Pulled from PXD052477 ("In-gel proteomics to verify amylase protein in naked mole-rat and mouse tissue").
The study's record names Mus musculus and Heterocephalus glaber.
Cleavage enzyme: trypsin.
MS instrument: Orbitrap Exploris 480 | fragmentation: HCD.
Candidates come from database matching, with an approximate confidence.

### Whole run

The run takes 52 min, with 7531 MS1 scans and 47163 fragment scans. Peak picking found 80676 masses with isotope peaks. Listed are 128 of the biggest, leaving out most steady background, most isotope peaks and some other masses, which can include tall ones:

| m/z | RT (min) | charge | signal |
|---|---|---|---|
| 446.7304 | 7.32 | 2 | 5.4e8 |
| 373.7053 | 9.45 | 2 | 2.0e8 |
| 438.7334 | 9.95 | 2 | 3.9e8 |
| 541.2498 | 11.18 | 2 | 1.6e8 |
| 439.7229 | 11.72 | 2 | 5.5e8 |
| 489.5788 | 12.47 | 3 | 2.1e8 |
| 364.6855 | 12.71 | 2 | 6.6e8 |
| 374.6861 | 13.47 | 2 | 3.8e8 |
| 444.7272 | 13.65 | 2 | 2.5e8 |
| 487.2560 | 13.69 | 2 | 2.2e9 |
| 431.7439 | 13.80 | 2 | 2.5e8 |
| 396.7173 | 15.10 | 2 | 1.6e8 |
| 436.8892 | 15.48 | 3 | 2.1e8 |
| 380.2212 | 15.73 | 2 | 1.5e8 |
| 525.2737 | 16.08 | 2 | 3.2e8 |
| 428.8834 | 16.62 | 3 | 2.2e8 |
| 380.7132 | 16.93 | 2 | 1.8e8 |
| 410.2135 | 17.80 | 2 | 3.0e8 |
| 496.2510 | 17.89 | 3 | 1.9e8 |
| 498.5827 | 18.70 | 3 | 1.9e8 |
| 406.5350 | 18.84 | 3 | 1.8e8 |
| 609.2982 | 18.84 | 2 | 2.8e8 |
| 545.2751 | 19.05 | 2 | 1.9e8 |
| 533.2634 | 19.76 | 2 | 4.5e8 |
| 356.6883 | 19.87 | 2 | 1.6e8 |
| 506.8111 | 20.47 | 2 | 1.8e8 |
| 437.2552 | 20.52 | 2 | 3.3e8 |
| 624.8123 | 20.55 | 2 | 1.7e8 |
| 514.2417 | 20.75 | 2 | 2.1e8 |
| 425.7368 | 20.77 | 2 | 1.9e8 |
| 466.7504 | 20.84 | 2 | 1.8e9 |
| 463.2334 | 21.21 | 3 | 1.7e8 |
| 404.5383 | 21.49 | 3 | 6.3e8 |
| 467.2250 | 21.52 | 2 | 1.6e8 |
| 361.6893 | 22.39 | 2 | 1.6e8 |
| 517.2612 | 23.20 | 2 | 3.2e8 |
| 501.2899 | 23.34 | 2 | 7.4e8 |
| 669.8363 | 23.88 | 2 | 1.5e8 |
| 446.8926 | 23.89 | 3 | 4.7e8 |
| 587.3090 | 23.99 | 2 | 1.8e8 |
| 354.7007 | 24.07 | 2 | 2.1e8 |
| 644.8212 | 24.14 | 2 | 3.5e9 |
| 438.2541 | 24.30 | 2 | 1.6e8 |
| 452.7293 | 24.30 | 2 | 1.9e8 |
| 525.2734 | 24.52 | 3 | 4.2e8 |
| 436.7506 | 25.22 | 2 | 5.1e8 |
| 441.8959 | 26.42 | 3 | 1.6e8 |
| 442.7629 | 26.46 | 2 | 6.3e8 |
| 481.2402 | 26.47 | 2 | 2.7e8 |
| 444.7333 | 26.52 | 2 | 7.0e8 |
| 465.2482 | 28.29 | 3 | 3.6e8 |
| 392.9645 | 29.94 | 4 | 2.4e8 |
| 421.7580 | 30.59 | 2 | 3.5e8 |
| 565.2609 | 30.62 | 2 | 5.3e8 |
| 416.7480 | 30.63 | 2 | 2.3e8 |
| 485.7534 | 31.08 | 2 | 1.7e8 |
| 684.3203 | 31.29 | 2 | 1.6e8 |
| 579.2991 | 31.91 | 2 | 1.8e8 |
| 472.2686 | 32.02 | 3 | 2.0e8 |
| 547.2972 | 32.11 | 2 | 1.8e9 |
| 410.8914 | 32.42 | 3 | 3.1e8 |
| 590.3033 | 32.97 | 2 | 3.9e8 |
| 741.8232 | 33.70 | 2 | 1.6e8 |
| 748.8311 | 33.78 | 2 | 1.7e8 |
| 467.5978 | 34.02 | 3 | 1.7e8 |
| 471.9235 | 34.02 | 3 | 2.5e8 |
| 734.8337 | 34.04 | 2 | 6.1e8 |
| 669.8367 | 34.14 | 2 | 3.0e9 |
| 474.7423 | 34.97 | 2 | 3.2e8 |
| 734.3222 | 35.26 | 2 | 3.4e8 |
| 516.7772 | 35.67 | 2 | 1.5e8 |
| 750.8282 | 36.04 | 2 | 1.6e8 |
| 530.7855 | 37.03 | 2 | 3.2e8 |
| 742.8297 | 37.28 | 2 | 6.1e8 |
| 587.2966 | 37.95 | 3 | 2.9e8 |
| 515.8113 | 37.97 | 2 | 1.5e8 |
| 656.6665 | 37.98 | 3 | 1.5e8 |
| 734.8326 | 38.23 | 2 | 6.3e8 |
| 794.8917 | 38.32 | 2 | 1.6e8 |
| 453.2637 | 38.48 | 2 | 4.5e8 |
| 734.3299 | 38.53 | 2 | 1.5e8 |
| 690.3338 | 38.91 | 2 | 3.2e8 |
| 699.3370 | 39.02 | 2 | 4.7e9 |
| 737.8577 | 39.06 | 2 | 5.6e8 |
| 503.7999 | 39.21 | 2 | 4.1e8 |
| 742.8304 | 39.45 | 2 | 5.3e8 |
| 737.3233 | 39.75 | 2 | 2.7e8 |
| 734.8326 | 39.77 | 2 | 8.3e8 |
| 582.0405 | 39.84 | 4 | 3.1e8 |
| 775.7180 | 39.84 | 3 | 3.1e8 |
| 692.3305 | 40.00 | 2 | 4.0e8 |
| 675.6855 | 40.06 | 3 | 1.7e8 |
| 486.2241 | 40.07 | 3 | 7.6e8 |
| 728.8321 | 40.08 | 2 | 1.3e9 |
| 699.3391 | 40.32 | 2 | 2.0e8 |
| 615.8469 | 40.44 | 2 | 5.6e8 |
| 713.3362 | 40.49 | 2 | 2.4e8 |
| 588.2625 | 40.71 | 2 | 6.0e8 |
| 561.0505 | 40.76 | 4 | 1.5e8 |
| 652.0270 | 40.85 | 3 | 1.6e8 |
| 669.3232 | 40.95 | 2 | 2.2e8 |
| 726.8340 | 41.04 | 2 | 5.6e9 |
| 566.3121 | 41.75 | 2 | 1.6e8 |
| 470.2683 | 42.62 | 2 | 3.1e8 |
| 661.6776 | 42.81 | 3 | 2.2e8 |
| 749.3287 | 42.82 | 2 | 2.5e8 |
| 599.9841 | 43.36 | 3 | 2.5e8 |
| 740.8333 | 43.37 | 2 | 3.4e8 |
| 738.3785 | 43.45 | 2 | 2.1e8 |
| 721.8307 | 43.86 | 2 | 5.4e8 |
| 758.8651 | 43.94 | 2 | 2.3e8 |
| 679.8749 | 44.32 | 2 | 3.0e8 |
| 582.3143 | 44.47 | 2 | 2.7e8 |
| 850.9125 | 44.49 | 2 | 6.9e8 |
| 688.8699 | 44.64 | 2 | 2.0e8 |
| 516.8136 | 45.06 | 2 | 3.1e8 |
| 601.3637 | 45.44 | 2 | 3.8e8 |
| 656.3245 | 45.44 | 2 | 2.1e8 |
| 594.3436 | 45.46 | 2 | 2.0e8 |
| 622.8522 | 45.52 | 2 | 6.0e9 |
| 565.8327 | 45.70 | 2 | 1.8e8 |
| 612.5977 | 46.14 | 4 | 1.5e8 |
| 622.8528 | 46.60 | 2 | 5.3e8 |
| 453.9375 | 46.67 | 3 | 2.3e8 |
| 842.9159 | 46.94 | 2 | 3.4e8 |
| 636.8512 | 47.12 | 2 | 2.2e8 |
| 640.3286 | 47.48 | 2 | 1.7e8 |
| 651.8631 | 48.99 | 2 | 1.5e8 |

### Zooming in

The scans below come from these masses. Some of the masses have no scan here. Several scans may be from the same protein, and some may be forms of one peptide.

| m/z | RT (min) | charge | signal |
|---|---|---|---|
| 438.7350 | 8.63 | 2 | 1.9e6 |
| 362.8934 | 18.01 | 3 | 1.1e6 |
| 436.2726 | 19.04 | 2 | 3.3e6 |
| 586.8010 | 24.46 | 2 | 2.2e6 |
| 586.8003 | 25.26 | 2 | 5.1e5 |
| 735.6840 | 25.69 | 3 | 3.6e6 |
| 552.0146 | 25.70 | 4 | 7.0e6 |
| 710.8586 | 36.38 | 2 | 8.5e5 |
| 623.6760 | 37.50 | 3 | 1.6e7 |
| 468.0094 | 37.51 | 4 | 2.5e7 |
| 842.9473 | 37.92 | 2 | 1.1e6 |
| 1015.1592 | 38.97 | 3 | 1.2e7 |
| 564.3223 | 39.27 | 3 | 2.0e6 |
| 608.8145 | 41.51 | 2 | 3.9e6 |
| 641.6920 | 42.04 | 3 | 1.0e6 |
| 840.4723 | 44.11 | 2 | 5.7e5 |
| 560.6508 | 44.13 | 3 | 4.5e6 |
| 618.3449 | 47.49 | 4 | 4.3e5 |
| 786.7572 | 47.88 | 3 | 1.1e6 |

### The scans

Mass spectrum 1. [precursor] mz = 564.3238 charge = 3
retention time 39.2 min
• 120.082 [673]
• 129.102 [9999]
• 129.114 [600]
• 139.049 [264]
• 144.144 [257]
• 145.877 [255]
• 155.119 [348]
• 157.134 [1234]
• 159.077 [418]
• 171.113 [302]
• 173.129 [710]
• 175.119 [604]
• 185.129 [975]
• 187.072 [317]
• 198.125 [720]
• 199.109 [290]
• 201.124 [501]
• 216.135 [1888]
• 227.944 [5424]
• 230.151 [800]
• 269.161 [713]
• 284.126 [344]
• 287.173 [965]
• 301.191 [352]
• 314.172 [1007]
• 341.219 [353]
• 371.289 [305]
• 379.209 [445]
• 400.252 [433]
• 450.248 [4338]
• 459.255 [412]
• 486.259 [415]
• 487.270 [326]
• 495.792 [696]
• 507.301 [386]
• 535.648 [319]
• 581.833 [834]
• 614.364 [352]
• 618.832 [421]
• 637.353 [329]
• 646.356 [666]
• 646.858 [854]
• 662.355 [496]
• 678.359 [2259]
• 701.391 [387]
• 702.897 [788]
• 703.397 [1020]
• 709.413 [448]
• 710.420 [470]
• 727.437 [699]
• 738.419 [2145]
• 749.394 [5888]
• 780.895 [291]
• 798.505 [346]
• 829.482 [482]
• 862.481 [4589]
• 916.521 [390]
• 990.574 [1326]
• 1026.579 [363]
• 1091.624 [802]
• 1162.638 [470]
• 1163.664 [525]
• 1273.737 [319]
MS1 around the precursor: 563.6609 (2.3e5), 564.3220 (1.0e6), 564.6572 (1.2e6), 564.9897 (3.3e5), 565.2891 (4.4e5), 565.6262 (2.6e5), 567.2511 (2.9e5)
Peptide matches:
- SKALEATKLAIDAGFR | firm
Fragment assignments: [(175.119, "y1 +R"), (379.209, "y3 +GF"), (450.248, "y4 +A"), (678.359, "y6 +ID"), (749.394, "y7 +A"), (862.481, "y8 +L"), (990.574, "y9 +K"), (495.792, "y9++"), (1091.624, "y10 +T"), (581.833, "y11++ +A"), (646.356, "y12++ +E"), (702.897, "y13++ +L"), (738.419, "y14++ +A"), (216.135, "b2 +SK"), (287.173, "b3 +A"), (400.252, "b4 +L"), (701.391, "b7 +EAT"), (829.482, "b8 +K"), (507.301, "b10++ +LA"), (637.353, "y12-H2O++"), (198.125, "b2-H2O"), (199.109, "b2-NH3"), (269.161, "b3-H2O"), (157.134, "internal AL-CO"), (159.077, "internal DA-CO"), (185.129, "internal AL"), (187.072, "internal DA"), (230.151, "internal TK"), (314.172, "internal ALE"), (120.082, "F immonium"), (129.114, "R immonium"), (646.858, "y12++ isotope"), (703.397, "y13++ isotope")]

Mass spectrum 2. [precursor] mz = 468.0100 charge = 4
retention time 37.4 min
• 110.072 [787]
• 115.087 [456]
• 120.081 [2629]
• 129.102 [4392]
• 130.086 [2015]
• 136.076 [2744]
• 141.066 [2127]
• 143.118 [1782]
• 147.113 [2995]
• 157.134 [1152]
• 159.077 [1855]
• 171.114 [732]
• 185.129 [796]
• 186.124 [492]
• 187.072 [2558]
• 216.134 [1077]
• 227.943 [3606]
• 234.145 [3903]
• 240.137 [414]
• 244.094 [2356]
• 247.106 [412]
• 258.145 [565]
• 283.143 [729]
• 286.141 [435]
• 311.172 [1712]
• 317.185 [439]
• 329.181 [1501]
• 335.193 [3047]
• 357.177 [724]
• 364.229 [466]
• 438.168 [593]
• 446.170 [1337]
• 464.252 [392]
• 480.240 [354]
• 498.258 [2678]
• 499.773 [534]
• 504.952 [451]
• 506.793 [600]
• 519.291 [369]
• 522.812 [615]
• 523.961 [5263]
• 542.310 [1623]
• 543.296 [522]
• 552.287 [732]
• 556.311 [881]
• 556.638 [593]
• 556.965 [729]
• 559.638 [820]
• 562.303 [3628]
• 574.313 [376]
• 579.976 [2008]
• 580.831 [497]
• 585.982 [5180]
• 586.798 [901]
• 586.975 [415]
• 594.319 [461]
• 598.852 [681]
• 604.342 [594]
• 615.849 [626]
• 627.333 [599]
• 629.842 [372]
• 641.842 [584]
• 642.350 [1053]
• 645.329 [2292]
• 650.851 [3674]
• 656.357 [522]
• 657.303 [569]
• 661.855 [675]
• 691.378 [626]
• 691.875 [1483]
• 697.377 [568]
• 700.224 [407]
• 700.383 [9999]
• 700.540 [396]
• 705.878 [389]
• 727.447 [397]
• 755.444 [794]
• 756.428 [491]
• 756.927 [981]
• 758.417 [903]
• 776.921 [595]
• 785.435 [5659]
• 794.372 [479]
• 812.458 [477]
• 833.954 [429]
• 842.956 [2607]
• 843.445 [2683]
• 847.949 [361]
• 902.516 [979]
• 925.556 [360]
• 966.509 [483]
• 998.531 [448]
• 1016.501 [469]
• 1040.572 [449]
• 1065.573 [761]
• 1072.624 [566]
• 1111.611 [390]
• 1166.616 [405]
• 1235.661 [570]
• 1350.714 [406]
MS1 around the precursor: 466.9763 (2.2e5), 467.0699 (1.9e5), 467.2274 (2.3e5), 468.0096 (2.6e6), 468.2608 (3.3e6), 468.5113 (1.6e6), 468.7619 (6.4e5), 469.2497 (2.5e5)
Peptide matches:
- IADGIVKREEIFYTSK | firm
Fragment assignments: [(147.113, "y1 +K"), (234.145, "y2 +S"), (335.193, "y3 +T"), (498.258, "y4 +Y"), (645.329, "y5 +F"), (758.417, "y6 +I"), (1016.501, "y8 +EE"), (586.798, "y9++ +R"), (650.851, "y10++ +K"), (700.383, "y11++ +V"), (756.927, "y12++ +I"), (504.952, "y12+++"), (785.435, "y13++ +G"), (523.961, "y13+++"), (842.956, "y14++ +D"), (562.303, "y14+++"), (585.982, "y15+++ +A"), (185.129, "b2 +IA"), (357.177, "b4 +DG"), (1111.611, "b10"), (556.311, "b10++"), (129.102, "y1-H2O"), (130.086, "y1-NH3"), (216.134, "y2-H2O"), (317.185, "y3-H2O"), (480.240, "y4-H2O"), (641.842, "y10-H2O++"), (691.378, "y11-H2O++"), (691.875, "y11-NH3++"), (776.921, "y13-NH3++"), (833.954, "y14-H2O++"), (604.342, "b11-NH3++"), (157.134, "a2"), (329.181, "a4"), (143.118, "internal GI-CO"), (159.077, "internal AD-CO"), (171.114, "internal GI"), (187.072, "internal AD"), (244.094, "internal ADG"), (286.141, "internal DGI"), (120.081, "F immonium"), (136.076, "Y immonium")]

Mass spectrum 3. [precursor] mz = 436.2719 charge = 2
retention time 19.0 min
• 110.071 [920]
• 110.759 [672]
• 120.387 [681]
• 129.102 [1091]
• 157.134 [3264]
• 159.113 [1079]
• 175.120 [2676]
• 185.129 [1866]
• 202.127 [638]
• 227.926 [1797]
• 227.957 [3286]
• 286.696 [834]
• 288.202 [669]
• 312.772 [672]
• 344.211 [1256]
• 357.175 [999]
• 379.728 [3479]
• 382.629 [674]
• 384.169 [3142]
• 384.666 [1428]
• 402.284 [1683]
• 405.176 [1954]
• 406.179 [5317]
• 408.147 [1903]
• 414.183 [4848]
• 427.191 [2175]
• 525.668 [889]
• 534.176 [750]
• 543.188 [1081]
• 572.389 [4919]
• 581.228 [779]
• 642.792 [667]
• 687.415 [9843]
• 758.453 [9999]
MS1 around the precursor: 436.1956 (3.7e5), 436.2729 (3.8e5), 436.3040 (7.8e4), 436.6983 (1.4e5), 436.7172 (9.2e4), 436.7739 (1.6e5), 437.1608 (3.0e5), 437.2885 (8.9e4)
Against scan 2, this peptide measures about 997.48 Da lighter. Recurring here: scan 2's b2 and b4. Shifted by that mass, divided by the ion's charge: scan 2's y13++ to 286.696 (y5++ here), y14++ to 344.211 (y6++ here).
Peptide matches:
- IADGIVKR | good
Fragment assignments: [(175.120, "y1 +R"), (402.284, "y3 +VK"), (572.389, "y5 +GI"), (286.696, "y5++"), (687.415, "y6 +D"), (344.211, "y6++"), (758.453, "y7 +A"), (379.728, "y7++"), (185.129, "b2 +IA"), (357.175, "b4 +DG"), (157.134, "a2")]

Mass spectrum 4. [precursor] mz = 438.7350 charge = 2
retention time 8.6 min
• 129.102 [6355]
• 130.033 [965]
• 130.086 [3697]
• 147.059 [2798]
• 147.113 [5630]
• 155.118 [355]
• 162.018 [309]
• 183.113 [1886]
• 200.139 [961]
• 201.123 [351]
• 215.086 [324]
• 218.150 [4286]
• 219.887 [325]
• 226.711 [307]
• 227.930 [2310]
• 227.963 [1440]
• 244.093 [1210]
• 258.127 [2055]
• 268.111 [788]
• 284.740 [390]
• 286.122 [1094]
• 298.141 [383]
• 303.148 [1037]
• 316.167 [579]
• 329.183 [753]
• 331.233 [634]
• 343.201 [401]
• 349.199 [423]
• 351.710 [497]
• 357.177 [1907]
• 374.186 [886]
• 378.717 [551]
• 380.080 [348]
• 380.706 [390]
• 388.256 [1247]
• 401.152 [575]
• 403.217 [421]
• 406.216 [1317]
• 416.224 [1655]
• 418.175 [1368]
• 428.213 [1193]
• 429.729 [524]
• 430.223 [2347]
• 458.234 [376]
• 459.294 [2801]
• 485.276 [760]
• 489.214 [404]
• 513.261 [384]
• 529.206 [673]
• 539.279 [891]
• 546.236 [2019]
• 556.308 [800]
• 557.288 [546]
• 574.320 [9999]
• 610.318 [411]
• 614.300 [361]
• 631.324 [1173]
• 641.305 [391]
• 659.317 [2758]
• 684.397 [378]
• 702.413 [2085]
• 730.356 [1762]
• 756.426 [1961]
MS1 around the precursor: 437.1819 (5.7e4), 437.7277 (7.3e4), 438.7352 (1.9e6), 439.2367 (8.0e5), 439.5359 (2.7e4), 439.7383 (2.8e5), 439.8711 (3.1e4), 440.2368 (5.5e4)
Peptide matches:
- C[+71.0371]KDAGLAK | good
Fragment assignments: [(147.113, "y1 +K"), (218.150, "y2 +A"), (331.233, "y3 +L"), (388.256, "y4 +G"), (459.294, "y5 +A"), (574.320, "y6 +D"), (702.413, "y7 +K"), (351.710, "y7++"), (303.148, "b2 +C[+71.0371]K"), (418.175, "b3 +D"), (489.214, "b4 +A"), (546.236, "b5 +G"), (659.317, "b6 +L"), (730.356, "b7 +A"), (129.102, "y1-H2O"), (130.086, "y1-NH3"), (200.139, "y2-H2O"), (201.123, "y2-NH3"), (556.308, "y6-H2O"), (557.288, "y6-NH3"), (684.397, "y7-H2O"), (343.201, "y7-NH3++"), (286.122, "b2-NH3"), (401.152, "b3-NH3"), (529.206, "b5-NH3"), (641.305, "b6-H2O"), (147.059, "a1"), (631.324, "a6"), (429.729, "precursor-H2O++"), (430.223, "precursor-NH3++"), (244.093, "internal DAG"), (357.177, "internal DAGL")]

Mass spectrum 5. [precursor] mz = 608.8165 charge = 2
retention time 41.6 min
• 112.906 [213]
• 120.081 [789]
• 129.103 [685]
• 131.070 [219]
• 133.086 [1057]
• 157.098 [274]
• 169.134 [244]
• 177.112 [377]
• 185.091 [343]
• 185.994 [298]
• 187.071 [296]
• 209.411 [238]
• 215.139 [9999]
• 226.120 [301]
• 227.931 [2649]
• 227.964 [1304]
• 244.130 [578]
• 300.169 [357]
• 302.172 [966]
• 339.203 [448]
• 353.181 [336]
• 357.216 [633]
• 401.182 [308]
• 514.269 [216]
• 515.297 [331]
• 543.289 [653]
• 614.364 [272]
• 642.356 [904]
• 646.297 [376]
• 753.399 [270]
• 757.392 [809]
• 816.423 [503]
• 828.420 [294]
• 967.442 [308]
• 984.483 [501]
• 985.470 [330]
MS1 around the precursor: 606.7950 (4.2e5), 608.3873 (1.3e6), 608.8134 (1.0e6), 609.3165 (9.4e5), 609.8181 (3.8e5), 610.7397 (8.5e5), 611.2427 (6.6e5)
Peptide matches:
- DKLWVDASSPV | firm
Fragment assignments: [(215.139, "y2 +PV"), (302.172, "y3 +S"), (244.130, "b2 +DK"), (357.216, "b3 +L"), (543.289, "b4 +W"), (642.356, "b5 +V"), (757.392, "b6 +D"), (828.420, "b7 +A"), (226.120, "b2-H2O"), (339.203, "b3-H2O"), (984.483, "b9-H2O"), (985.470, "b9-NH3"), (515.297, "a4"), (614.364, "a5"), (157.098, "internal SP-CO"), (185.091, "internal SP"), (187.071, "internal DA"), (300.169, "internal LW"), (401.182, "internal WVD"), (514.269, "internal LWVD")]

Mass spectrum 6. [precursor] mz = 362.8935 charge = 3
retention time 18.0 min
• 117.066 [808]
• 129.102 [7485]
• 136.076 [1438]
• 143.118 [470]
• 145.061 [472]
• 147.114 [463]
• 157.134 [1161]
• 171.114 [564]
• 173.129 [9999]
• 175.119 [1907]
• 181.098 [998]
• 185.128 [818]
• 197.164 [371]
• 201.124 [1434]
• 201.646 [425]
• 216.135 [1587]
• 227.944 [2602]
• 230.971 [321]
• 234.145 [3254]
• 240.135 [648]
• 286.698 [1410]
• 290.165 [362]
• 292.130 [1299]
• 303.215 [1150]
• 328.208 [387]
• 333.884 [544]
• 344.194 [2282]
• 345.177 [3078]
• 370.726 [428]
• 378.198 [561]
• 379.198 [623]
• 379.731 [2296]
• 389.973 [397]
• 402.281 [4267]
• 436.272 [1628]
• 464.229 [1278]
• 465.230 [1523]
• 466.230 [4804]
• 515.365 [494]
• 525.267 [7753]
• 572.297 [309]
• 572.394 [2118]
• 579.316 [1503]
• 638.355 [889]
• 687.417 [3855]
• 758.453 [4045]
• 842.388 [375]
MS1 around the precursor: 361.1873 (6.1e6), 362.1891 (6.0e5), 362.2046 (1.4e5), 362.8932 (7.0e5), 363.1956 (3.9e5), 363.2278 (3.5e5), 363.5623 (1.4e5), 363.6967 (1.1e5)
Against scan 3, the neutral mass is about 215.13 Da heavier. Shared peaks include scan 3's y1, y3, y5, y5++, y6, y7 and y7++.
Peptide matches:
- SKIADGIVKR | firm
Fragment assignments: [(175.119, "y1 +R"), (303.215, "y2 +K"), (402.281, "y3 +V"), (201.646, "y3++"), (515.365, "y4 +I"), (572.394, "y5 +G"), (286.698, "y5++"), (687.417, "y6 +D"), (758.453, "y7 +A"), (379.731, "y7++"), (436.272, "y8++ +I"), (333.884, "y9+++ +K"), (216.135, "b2 +SK"), (370.726, "y7-H2O++")]

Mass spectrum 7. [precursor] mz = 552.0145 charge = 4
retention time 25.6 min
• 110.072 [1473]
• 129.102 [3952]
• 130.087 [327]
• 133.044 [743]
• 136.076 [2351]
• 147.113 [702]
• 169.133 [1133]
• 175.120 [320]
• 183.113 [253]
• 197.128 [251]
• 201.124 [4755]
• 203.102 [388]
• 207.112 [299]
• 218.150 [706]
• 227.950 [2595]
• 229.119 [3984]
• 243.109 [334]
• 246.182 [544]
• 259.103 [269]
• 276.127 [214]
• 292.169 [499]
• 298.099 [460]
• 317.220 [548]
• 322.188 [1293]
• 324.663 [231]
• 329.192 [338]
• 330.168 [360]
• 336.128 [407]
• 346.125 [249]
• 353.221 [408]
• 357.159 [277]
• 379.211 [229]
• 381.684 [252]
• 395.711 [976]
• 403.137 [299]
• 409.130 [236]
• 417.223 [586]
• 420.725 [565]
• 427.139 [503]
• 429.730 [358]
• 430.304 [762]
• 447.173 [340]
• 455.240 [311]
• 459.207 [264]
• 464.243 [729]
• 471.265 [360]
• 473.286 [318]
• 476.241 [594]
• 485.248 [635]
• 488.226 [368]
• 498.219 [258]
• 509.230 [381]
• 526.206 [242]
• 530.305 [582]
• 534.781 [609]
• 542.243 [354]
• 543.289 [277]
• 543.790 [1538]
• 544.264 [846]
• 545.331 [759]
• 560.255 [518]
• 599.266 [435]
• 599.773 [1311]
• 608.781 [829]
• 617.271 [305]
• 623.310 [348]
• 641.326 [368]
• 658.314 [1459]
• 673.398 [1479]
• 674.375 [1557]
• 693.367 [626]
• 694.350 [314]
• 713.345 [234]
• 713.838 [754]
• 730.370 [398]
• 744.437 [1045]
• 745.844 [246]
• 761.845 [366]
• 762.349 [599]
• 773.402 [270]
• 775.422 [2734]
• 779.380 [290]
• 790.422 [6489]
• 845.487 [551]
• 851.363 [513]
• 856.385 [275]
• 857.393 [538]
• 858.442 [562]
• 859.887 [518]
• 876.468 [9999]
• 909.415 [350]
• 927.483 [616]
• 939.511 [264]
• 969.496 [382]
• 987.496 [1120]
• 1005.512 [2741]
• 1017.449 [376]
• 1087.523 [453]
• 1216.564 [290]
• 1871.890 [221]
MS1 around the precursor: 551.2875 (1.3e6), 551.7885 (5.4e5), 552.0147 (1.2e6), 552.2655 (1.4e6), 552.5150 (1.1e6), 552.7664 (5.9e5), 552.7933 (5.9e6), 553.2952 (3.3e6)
Peptide matches:
- YKPVC[+57.0215]NQVEC[+57.0215]HPYLNQR | firm
Fragment assignments: [(175.120, "y1 +R"), (417.223, "y3 +NQ"), (530.305, "y4 +L"), (693.367, "y5 +Y"), (790.422, "y6 +P"), (395.711, "y6++"), (927.483, "y7 +H"), (464.243, "y7++"), (1087.523, "y8 +C[+57.0215]"), (544.264, "y8++"), (1216.564, "y9 +E"), (608.781, "y9++"), (658.314, "y10++ +V"), (779.380, "y12++ +NQ"), (292.169, "b2 +YK"), (324.663, "b5++ +PVC[+57.0215]"), (762.349, "b6 +N"), (381.684, "b6++"), (773.402, "y6-NH3"), (599.773, "y9-H2O++"), (713.345, "y11-H2O++"), (713.838, "y11-NH3++"), (471.265, "b4-NH3"), (357.159, "internal PVC[+57.0215]"), (409.130, "internal EC[+57.0215]H-H2O"), (427.139, "internal EC[+57.0215]H"), (526.206, "internal VEC[+57.0215]H"), (110.072, "H immonium"), (133.044, "C(cam) immonium"), (136.076, "Y immonium")]
Looks chimeric with: VETTEDLVAK, 2+, precursor 552.79. Ions: y1 147.113, y2 218.150, b2 229.119, y3 317.220, b3 330.168, y4 430.304, y5 545.331, b5 560.255, y6 674.375, y7 775.422, y8 876.468, y9 1005.512

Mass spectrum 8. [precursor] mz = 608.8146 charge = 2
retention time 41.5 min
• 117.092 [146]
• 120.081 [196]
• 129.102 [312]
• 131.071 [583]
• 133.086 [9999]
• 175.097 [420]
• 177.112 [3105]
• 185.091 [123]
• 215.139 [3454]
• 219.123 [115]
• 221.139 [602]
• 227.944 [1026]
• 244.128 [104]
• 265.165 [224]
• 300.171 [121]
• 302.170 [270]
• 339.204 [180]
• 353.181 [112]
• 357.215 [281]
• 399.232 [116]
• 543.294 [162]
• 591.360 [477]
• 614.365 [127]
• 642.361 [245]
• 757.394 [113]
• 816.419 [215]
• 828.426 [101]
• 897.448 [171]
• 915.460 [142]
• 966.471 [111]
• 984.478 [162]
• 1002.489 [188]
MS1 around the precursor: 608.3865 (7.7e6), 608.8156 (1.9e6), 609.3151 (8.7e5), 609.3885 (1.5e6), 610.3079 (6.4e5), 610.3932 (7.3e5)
Same precursor as scan 5 and at about the same time. Recurring here: that scan's b2, b3, b4, b5, b6, b7, y2 and y3.
Peptide matches:
- DKLWVDASSPV | firm
Fragment assignments: [(215.139, "y2 +PV"), (302.170, "y3 +S"), (244.128, "b2 +DK"), (357.215, "b3 +L"), (543.294, "b4 +W"), (642.361, "b5 +V"), (757.394, "b6 +D"), (828.426, "b7 +A"), (915.460, "b8 +S"), (1002.489, "b9 +S"), (339.204, "b3-H2O"), (897.448, "b8-H2O"), (984.478, "b9-H2O"), (614.365, "a5")]

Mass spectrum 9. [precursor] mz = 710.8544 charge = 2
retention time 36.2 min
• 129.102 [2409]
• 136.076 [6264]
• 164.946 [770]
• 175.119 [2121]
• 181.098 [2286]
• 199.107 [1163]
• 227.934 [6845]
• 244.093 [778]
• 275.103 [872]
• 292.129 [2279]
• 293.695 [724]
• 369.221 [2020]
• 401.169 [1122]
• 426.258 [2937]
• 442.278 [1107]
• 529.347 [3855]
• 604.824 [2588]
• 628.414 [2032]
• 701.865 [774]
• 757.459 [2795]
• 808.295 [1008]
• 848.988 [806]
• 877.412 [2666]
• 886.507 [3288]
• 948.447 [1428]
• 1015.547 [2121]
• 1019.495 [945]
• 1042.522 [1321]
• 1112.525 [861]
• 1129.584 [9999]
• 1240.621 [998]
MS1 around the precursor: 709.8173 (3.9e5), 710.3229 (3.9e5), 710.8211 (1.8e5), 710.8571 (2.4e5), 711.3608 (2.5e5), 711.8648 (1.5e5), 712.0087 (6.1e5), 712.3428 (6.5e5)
Peptide matches:
- YQNEEEVGLAIR | good
Fragment assignments: [(175.119, "y1 +R"), (529.347, "y5"), (628.414, "y6 +V"), (757.459, "y7 +E"), (886.507, "y8 +E"), (1015.547, "y9 +E"), (1129.584, "y10 +N"), (292.129, "b2 +YQ"), (1240.621, "y11-NH3"), (275.103, "b2-NH3"), (244.093, "internal NE"), (136.076, "Y immonium")]

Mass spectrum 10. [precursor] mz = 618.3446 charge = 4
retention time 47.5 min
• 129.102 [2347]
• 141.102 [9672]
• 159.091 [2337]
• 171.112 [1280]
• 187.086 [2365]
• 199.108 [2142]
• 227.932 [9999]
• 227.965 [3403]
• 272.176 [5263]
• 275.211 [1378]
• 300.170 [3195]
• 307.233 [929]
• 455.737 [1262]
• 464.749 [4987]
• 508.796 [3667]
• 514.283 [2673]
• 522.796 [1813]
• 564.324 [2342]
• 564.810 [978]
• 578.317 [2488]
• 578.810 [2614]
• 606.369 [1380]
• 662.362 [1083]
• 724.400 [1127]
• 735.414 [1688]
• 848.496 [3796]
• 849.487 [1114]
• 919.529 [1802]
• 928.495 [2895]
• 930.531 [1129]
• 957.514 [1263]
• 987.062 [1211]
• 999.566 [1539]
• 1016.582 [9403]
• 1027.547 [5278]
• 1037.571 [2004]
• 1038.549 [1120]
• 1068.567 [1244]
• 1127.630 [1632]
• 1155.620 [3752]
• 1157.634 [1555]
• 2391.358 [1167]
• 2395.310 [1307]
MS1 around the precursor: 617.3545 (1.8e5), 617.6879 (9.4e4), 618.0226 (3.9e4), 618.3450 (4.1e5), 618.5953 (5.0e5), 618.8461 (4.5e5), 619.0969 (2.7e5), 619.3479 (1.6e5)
Peptide matches:
- LWPTFSRPELVQPALEMSLKK | good
Fragment assignments: [(275.211, "y2 +KK"), (606.369, "y5 +MSL"), (735.414, "y6 +E"), (848.496, "y7 +L"), (919.529, "y8 +A"), (1016.582, "y9 +P"), (508.796, "y9++"), (987.062, "y17++"), (1037.571, "y18++ +T"), (724.400, "y19+++ +P"), (300.170, "b2 +LW"), (129.102, "y1-H2O"), (999.566, "y9-NH3"), (1127.630, "y10-NH3"), (272.176, "a2"), (159.091, "W immonium")]

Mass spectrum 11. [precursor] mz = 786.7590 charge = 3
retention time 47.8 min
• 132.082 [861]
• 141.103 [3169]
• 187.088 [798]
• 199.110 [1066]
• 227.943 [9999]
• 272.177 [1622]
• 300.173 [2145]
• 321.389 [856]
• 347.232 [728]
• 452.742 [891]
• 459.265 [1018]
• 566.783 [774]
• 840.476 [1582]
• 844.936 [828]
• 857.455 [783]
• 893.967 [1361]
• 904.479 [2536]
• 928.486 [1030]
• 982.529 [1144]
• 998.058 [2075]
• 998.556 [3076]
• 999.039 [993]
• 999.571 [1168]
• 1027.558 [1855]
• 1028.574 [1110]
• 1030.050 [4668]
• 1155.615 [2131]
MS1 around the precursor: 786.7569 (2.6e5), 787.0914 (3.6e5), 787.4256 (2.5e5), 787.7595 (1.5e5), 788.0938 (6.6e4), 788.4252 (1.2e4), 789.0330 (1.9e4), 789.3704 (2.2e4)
Against scan 10, this peptide measures about 112.09 Da lighter. Recurring here: scan 10's b2. Shifted by that mass, divided by the ion's charge: scan 10's y9 to 904.479 (y8 here), y9++ to 452.742 (y8++ here).
Peptide matches:
- LWPTFSRPELVQPALEM[+15.9949]SLK | tentative
Fragment assignments: [(347.232, "y3 +SLK"), (904.479, "y8"), (452.742, "y8++"), (857.455, "y15++"), (1030.050, "y18++ +PTF"), (300.173, "b2 +LW"), (272.177, "a2")]

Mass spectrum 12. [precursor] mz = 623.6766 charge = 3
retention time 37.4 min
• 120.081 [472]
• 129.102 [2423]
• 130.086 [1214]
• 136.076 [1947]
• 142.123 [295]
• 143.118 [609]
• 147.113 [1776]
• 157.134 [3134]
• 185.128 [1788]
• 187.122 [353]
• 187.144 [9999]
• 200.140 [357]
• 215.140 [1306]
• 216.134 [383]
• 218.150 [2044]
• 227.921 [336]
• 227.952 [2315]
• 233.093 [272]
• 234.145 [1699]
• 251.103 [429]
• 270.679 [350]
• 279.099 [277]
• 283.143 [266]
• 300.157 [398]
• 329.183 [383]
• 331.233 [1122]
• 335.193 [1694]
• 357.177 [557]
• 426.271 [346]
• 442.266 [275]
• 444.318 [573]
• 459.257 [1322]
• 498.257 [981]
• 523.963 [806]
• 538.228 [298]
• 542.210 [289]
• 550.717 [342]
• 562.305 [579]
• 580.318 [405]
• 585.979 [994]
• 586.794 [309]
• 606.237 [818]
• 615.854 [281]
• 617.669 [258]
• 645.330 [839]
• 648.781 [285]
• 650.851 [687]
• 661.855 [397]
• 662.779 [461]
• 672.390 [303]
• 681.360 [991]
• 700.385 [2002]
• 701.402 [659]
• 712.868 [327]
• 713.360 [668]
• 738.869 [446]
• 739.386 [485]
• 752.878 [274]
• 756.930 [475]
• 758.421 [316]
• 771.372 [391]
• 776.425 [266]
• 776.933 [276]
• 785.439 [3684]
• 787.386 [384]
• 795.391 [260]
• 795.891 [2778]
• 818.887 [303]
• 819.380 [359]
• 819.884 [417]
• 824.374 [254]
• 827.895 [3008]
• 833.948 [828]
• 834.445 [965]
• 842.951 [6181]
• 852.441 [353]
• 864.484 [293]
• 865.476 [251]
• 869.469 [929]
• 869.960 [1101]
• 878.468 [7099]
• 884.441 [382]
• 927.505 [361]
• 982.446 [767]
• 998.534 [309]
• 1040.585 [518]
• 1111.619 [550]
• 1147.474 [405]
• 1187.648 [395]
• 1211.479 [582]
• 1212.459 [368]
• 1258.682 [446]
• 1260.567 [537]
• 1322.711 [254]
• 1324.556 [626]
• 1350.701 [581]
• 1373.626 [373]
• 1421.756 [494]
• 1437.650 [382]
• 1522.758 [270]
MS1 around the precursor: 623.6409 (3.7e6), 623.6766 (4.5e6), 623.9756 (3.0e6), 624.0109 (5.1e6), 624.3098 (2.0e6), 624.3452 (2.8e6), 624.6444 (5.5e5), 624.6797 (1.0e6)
The same neutral mass as scan 2, in a different charge state and at about the same time. Shared peaks include scan 2's y10++, y11++, y12++, y13++, y13+++, y14++, y14+++ and y15+++.
Peptide matches:
- IADGIVKREEIFYTSK | firm
Fragment assignments: [(147.113, "y1 +K"), (234.145, "y2 +S"), (335.193, "y3 +T"), (498.257, "y4 +Y"), (645.330, "y5 +F"), (758.421, "y6 +I"), (586.794, "y9++ +REE"), (650.851, "y10++ +K"), (700.385, "y11++ +V"), (756.930, "y12++ +I"), (785.439, "y13++ +G"), (523.963, "y13+++"), (842.951, "y14++ +D"), (562.305, "y14+++"), (878.468, "y15++ +A"), (585.979, "y15+++"), (185.128, "b2 +IA"), (300.157, "b3 +D"), (357.177, "b4 +G"), (1111.619, "b10"), (129.102, "y1-H2O"), (130.086, "y1-NH3"), (216.134, "y2-H2O"), (776.425, "y13-H2O++"), (776.933, "y13-NH3++"), (833.948, "y14-H2O++"), (834.445, "y14-NH3++"), (869.469, "y15-H2O++"), (869.960, "y15-NH3++"), (157.134, "a2"), (329.183, "a4"), (617.669, "precursor-H2O+++"), (120.081, "F immonium"), (136.076, "Y immonium")]

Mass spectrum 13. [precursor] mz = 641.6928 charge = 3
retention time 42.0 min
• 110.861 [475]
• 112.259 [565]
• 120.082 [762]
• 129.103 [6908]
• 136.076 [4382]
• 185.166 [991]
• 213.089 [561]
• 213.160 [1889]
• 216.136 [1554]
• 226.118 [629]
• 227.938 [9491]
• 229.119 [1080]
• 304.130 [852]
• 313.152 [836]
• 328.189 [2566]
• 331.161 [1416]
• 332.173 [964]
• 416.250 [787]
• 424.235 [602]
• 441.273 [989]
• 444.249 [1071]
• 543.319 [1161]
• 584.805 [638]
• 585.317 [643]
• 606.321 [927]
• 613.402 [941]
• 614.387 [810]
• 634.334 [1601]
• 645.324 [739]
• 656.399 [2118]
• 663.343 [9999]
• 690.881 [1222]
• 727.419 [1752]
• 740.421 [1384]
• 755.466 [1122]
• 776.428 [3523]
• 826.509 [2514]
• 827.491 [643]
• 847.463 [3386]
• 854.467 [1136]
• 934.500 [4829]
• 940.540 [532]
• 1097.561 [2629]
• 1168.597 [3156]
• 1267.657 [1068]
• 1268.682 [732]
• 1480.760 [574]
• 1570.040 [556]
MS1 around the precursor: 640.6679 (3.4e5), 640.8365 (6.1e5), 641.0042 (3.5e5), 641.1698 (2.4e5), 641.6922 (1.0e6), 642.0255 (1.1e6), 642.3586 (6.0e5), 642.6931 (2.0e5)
Peptide matches:
- SKDIVLVAYSALGTSRDK | firm
Fragment assignments: [(606.321, "y5"), (663.343, "y6 +G"), (332.173, "y6++"), (776.428, "y7 +L"), (847.463, "y8 +A"), (424.235, "y8++"), (934.500, "y9 +S"), (1097.561, "y10 +Y"), (1168.597, "y11 +A"), (584.805, "y11++"), (1267.657, "y12 +V"), (634.334, "y12++"), (690.881, "y13++ +L"), (740.421, "y14++ +V"), (854.467, "y16++ +DI"), (216.136, "b2 +SK"), (331.161, "b3 +D"), (444.249, "b4 +I"), (543.319, "b5 +V"), (656.399, "b6 +L"), (755.466, "b7 +V"), (826.509, "b8 +A"), (129.103, "y1-H2O"), (645.324, "y6-H2O"), (313.152, "b3-H2O"), (416.250, "a4"), (185.166, "internal IV-CO"), (213.160, "internal IV"), (229.119, "internal DI"), (328.189, "internal DIV"), (441.273, "internal DIVL"), (136.076, "Y immonium")]

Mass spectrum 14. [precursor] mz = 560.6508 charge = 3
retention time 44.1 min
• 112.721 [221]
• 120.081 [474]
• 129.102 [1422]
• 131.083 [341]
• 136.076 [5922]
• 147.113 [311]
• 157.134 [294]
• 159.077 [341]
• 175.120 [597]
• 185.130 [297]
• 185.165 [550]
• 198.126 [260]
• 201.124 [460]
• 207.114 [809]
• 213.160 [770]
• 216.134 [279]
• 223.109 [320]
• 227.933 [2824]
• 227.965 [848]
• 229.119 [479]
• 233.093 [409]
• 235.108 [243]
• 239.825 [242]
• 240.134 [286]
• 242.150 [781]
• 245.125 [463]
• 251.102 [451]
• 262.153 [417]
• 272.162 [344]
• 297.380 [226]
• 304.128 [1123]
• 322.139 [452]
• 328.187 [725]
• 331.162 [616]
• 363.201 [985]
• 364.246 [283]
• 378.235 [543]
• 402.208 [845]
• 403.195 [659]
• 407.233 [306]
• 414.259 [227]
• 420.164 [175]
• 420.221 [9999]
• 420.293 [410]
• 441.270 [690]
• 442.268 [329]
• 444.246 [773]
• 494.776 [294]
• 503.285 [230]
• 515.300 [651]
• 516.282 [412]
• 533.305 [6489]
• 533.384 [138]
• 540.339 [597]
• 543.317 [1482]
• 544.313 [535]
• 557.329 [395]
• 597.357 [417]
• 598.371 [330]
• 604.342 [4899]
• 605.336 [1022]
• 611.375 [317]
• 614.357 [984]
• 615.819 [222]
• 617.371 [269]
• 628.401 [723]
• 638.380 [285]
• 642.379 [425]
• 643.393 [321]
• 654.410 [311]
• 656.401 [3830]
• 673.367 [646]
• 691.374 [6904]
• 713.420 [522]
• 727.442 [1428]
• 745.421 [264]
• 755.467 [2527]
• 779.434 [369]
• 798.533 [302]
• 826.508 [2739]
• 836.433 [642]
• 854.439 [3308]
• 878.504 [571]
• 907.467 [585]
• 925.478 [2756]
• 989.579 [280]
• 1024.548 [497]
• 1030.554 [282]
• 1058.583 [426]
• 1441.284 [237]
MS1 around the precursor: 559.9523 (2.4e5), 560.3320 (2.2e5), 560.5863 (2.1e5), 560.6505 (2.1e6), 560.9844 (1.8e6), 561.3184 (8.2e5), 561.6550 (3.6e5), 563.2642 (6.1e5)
Relative to scan 13, the neutral mass is about 243.13 Da lighter. Shared peaks include that scan's b2, b3, b4, b5, b6, b7 and b8. Moved by the same mass: that scan's y5 to 363.201 (y3 here), y6 to 420.221 (y4 here), y7 to 533.305 (y5 here), y8 to 604.342 (y6 here), y9 to 691.374 (y7 here).
Peptide matches:
- SKDIVLVAYSALGTSR | firm
Fragment assignments: [(175.120, "y1 +R"), (262.153, "y2 +S"), (363.201, "y3 +T"), (420.221, "y4 +G"), (533.305, "y5 +L"), (604.342, "y6 +A"), (691.374, "y7 +S"), (854.439, "y8 +Y"), (925.478, "y9 +A"), (1024.548, "y10 +V"), (216.134, "b2 +SK"), (331.162, "b3 +D"), (444.246, "b4 +I"), (543.317, "b5 +V"), (272.162, "b5++"), (656.401, "b6 +L"), (755.467, "b7 +V"), (378.235, "b7++"), (826.508, "b8 +A"), (989.579, "b9 +Y"), (245.125, "y2-NH3"), (402.208, "y4-H2O"), (403.195, "y4-NH3"), (515.300, "y5-H2O"), (516.282, "y5-NH3"), (673.367, "y7-H2O"), (836.433, "y8-H2O"), (907.467, "y9-H2O"), (198.126, "b2-H2O"), (638.380, "b6-H2O"), (1058.583, "b10-H2O"), (628.401, "a6"), (131.083, "internal SA-CO"), (157.134, "internal AL-CO"), (159.077, "internal SA"), (185.130, "internal AL"), (185.165, "internal IV-CO"), (201.124, "internal DI-CO"), (207.114, "internal AY-CO"), (213.160, "internal IV"), (223.109, "internal YS-CO"), (229.119, "internal DI"), (233.093, "internal YS-H2O"), (235.108, "internal AY"), (242.150, "internal ALG"), (251.102, "internal YS"), (304.128, "internal AYS-H2O"), (322.139, "internal AYS"), (328.187, "internal DIV"), (441.270, "internal DIVL"), (136.076, "Y immonium")]

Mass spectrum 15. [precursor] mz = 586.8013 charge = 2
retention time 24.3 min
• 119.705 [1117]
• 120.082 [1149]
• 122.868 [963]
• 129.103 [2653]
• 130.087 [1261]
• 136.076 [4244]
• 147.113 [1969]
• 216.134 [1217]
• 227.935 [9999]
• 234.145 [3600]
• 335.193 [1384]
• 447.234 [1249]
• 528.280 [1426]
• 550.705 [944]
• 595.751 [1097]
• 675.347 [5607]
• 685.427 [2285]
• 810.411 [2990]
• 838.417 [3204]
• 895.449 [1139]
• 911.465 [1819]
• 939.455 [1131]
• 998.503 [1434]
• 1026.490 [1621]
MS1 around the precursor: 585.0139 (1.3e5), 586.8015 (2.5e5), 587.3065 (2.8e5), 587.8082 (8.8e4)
Compared with scan 12, this peptide measures about 696.42 Da lighter. Shared peaks include that scan's y1, y2 and y3.
Peptide matches:
- REEIFYTSK | firm
Fragment assignments: [(147.113, "y1 +K"), (234.145, "y2 +S"), (335.193, "y3 +T"), (528.280, "b4"), (675.347, "b5 +F"), (838.417, "b6 +Y"), (939.455, "b7 +T"), (1026.490, "b8 +S"), (129.103, "y1-H2O"), (130.087, "y1-NH3"), (216.134, "y2-H2O"), (810.411, "a6"), (911.465, "a7"), (120.082, "F immonium"), (136.076, "Y immonium")]

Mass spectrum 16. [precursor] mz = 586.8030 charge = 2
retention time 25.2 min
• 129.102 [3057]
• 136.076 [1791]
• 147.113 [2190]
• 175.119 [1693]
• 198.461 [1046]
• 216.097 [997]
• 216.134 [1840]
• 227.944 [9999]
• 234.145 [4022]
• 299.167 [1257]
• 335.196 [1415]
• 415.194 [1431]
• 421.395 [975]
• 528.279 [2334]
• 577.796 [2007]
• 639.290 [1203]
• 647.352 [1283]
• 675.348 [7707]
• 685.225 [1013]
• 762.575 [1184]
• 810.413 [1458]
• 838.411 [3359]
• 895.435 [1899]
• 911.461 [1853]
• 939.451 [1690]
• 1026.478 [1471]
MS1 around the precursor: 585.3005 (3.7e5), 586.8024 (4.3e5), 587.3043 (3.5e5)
The same precursor as scan 15. Shared peaks include scan 15's b4, b5, b6, b7, y1, y2 and y3.
Peptide matches:
- REEIFYTSK | firm
Fragment assignments: [(147.113, "y1 +K"), (234.145, "y2 +S"), (335.196, "y3 +T"), (415.194, "b3 +REE"), (528.279, "b4 +I"), (675.348, "b5 +F"), (838.411, "b6 +Y"), (939.451, "b7 +T"), (129.102, "y1-H2O"), (216.134, "y2-H2O"), (647.352, "a5"), (810.413, "a6"), (911.461, "a7"), (577.796, "precursor-H2O++"), (136.076, "Y immonium")]

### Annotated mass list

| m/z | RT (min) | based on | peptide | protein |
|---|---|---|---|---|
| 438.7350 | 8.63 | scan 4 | C[+71.0371]KDAGLAK | Aldo-keto reductase family 1 member C1 homolog isoform X1 (A0AAX6PTS7) (or a close relative) |
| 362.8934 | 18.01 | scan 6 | SKIADGIVKR | Aldo-keto reductase family 1 member C1 homolog isoform X1 (A0AAX6PTS7) |
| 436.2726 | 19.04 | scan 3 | IADGIVKR | Aldo-keto reductase family 1 member C1 homolog isoform X1 (A0AAX6PTS7) |
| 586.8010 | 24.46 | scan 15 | REEIFYTSK | Aldo-keto reductase family 1 member C1 homolog isoform X1 (A0AAX6PTS7) |
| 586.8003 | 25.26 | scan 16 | REEIFYTSK | Aldo-keto reductase family 1 member C1 homolog isoform X1 (A0AAX6PTS7) |
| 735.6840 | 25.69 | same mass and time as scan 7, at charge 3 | YKPVC[+57.0215]NQVEC[+57.0215]HPYLNQR | Aldo-keto reductase family 1 member C1 homolog isoform X1 (A0AAX6PTS7) |
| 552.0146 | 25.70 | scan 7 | YKPVC[+57.0215]NQVEC[+57.0215]HPYLNQR | Aldo-keto reductase family 1 member C1 homolog isoform X1 (A0AAX6PTS7) |
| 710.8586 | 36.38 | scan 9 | YQNEEEVGLAIR | Aldo-keto reductase family 1 member C1 homolog isoform X1 (A0AAX6PTS7) |
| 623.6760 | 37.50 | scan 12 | IADGIVKREEIFYTSK | Aldo-keto reductase family 1 member C1 homolog isoform X1 (A0AAX6PTS7) |
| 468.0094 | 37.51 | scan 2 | IADGIVKREEIFYTSK | Aldo-keto reductase family 1 member C1 homolog isoform X1 (A0AAX6PTS7) |
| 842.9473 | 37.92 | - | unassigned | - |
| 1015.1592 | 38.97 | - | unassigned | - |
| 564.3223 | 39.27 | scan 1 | SKALEATKLAIDAGFR | Aldo-keto reductase family 1 member C1 homolog isoform X1 (A0AAX6PTS7) |
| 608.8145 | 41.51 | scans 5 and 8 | DKLWVDASSPV | Aldo-keto reductase family 1 member C1 homolog isoform X1 (A0AAX6PTS7) |
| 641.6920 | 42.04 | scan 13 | SKDIVLVAYSALGTSRDK | Aldo-keto reductase family 1 member C1 homolog isoform X1 (A0AAX6PTS7) |
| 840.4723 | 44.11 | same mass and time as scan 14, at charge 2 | SKDIVLVAYSALGTSR | Aldo-keto reductase family 1 member C1 homolog isoform X1 (A0AAX6PTS7) |
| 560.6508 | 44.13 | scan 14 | SKDIVLVAYSALGTSR | Aldo-keto reductase family 1 member C1 homolog isoform X1 (A0AAX6PTS7) |
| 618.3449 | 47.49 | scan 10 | LWPTFSRPELVQPALEMSLKK | Aldo-keto reductase family 1 member C1 homolog isoform X1 (A0AAX6PTS7) |
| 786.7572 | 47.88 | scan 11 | LWPTFSRPELVQPALEM[+15.9949]SLK (uncertain) | Aldo-keto reductase family 1 member C1 homolog isoform X1 (A0AAX6PTS7), if the peptide is right |

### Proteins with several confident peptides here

- Scans 1, 2, 3, 4, 5, 6, 7, 8, 9, 10, 12, 13, 14, 15 and 16: 12 peptides of Aldo-keto reductase family 1 member C1 homolog isoform X1 (LOC101719086, A0AAX6PTS7, Heterocephalus glaber). These scans cover residues 39-54, 62-112, 161-168, 191-207 and 215-241 of its 330 residues. 1 of the peptides could also come from a close relative. Scan 11 may belong here too.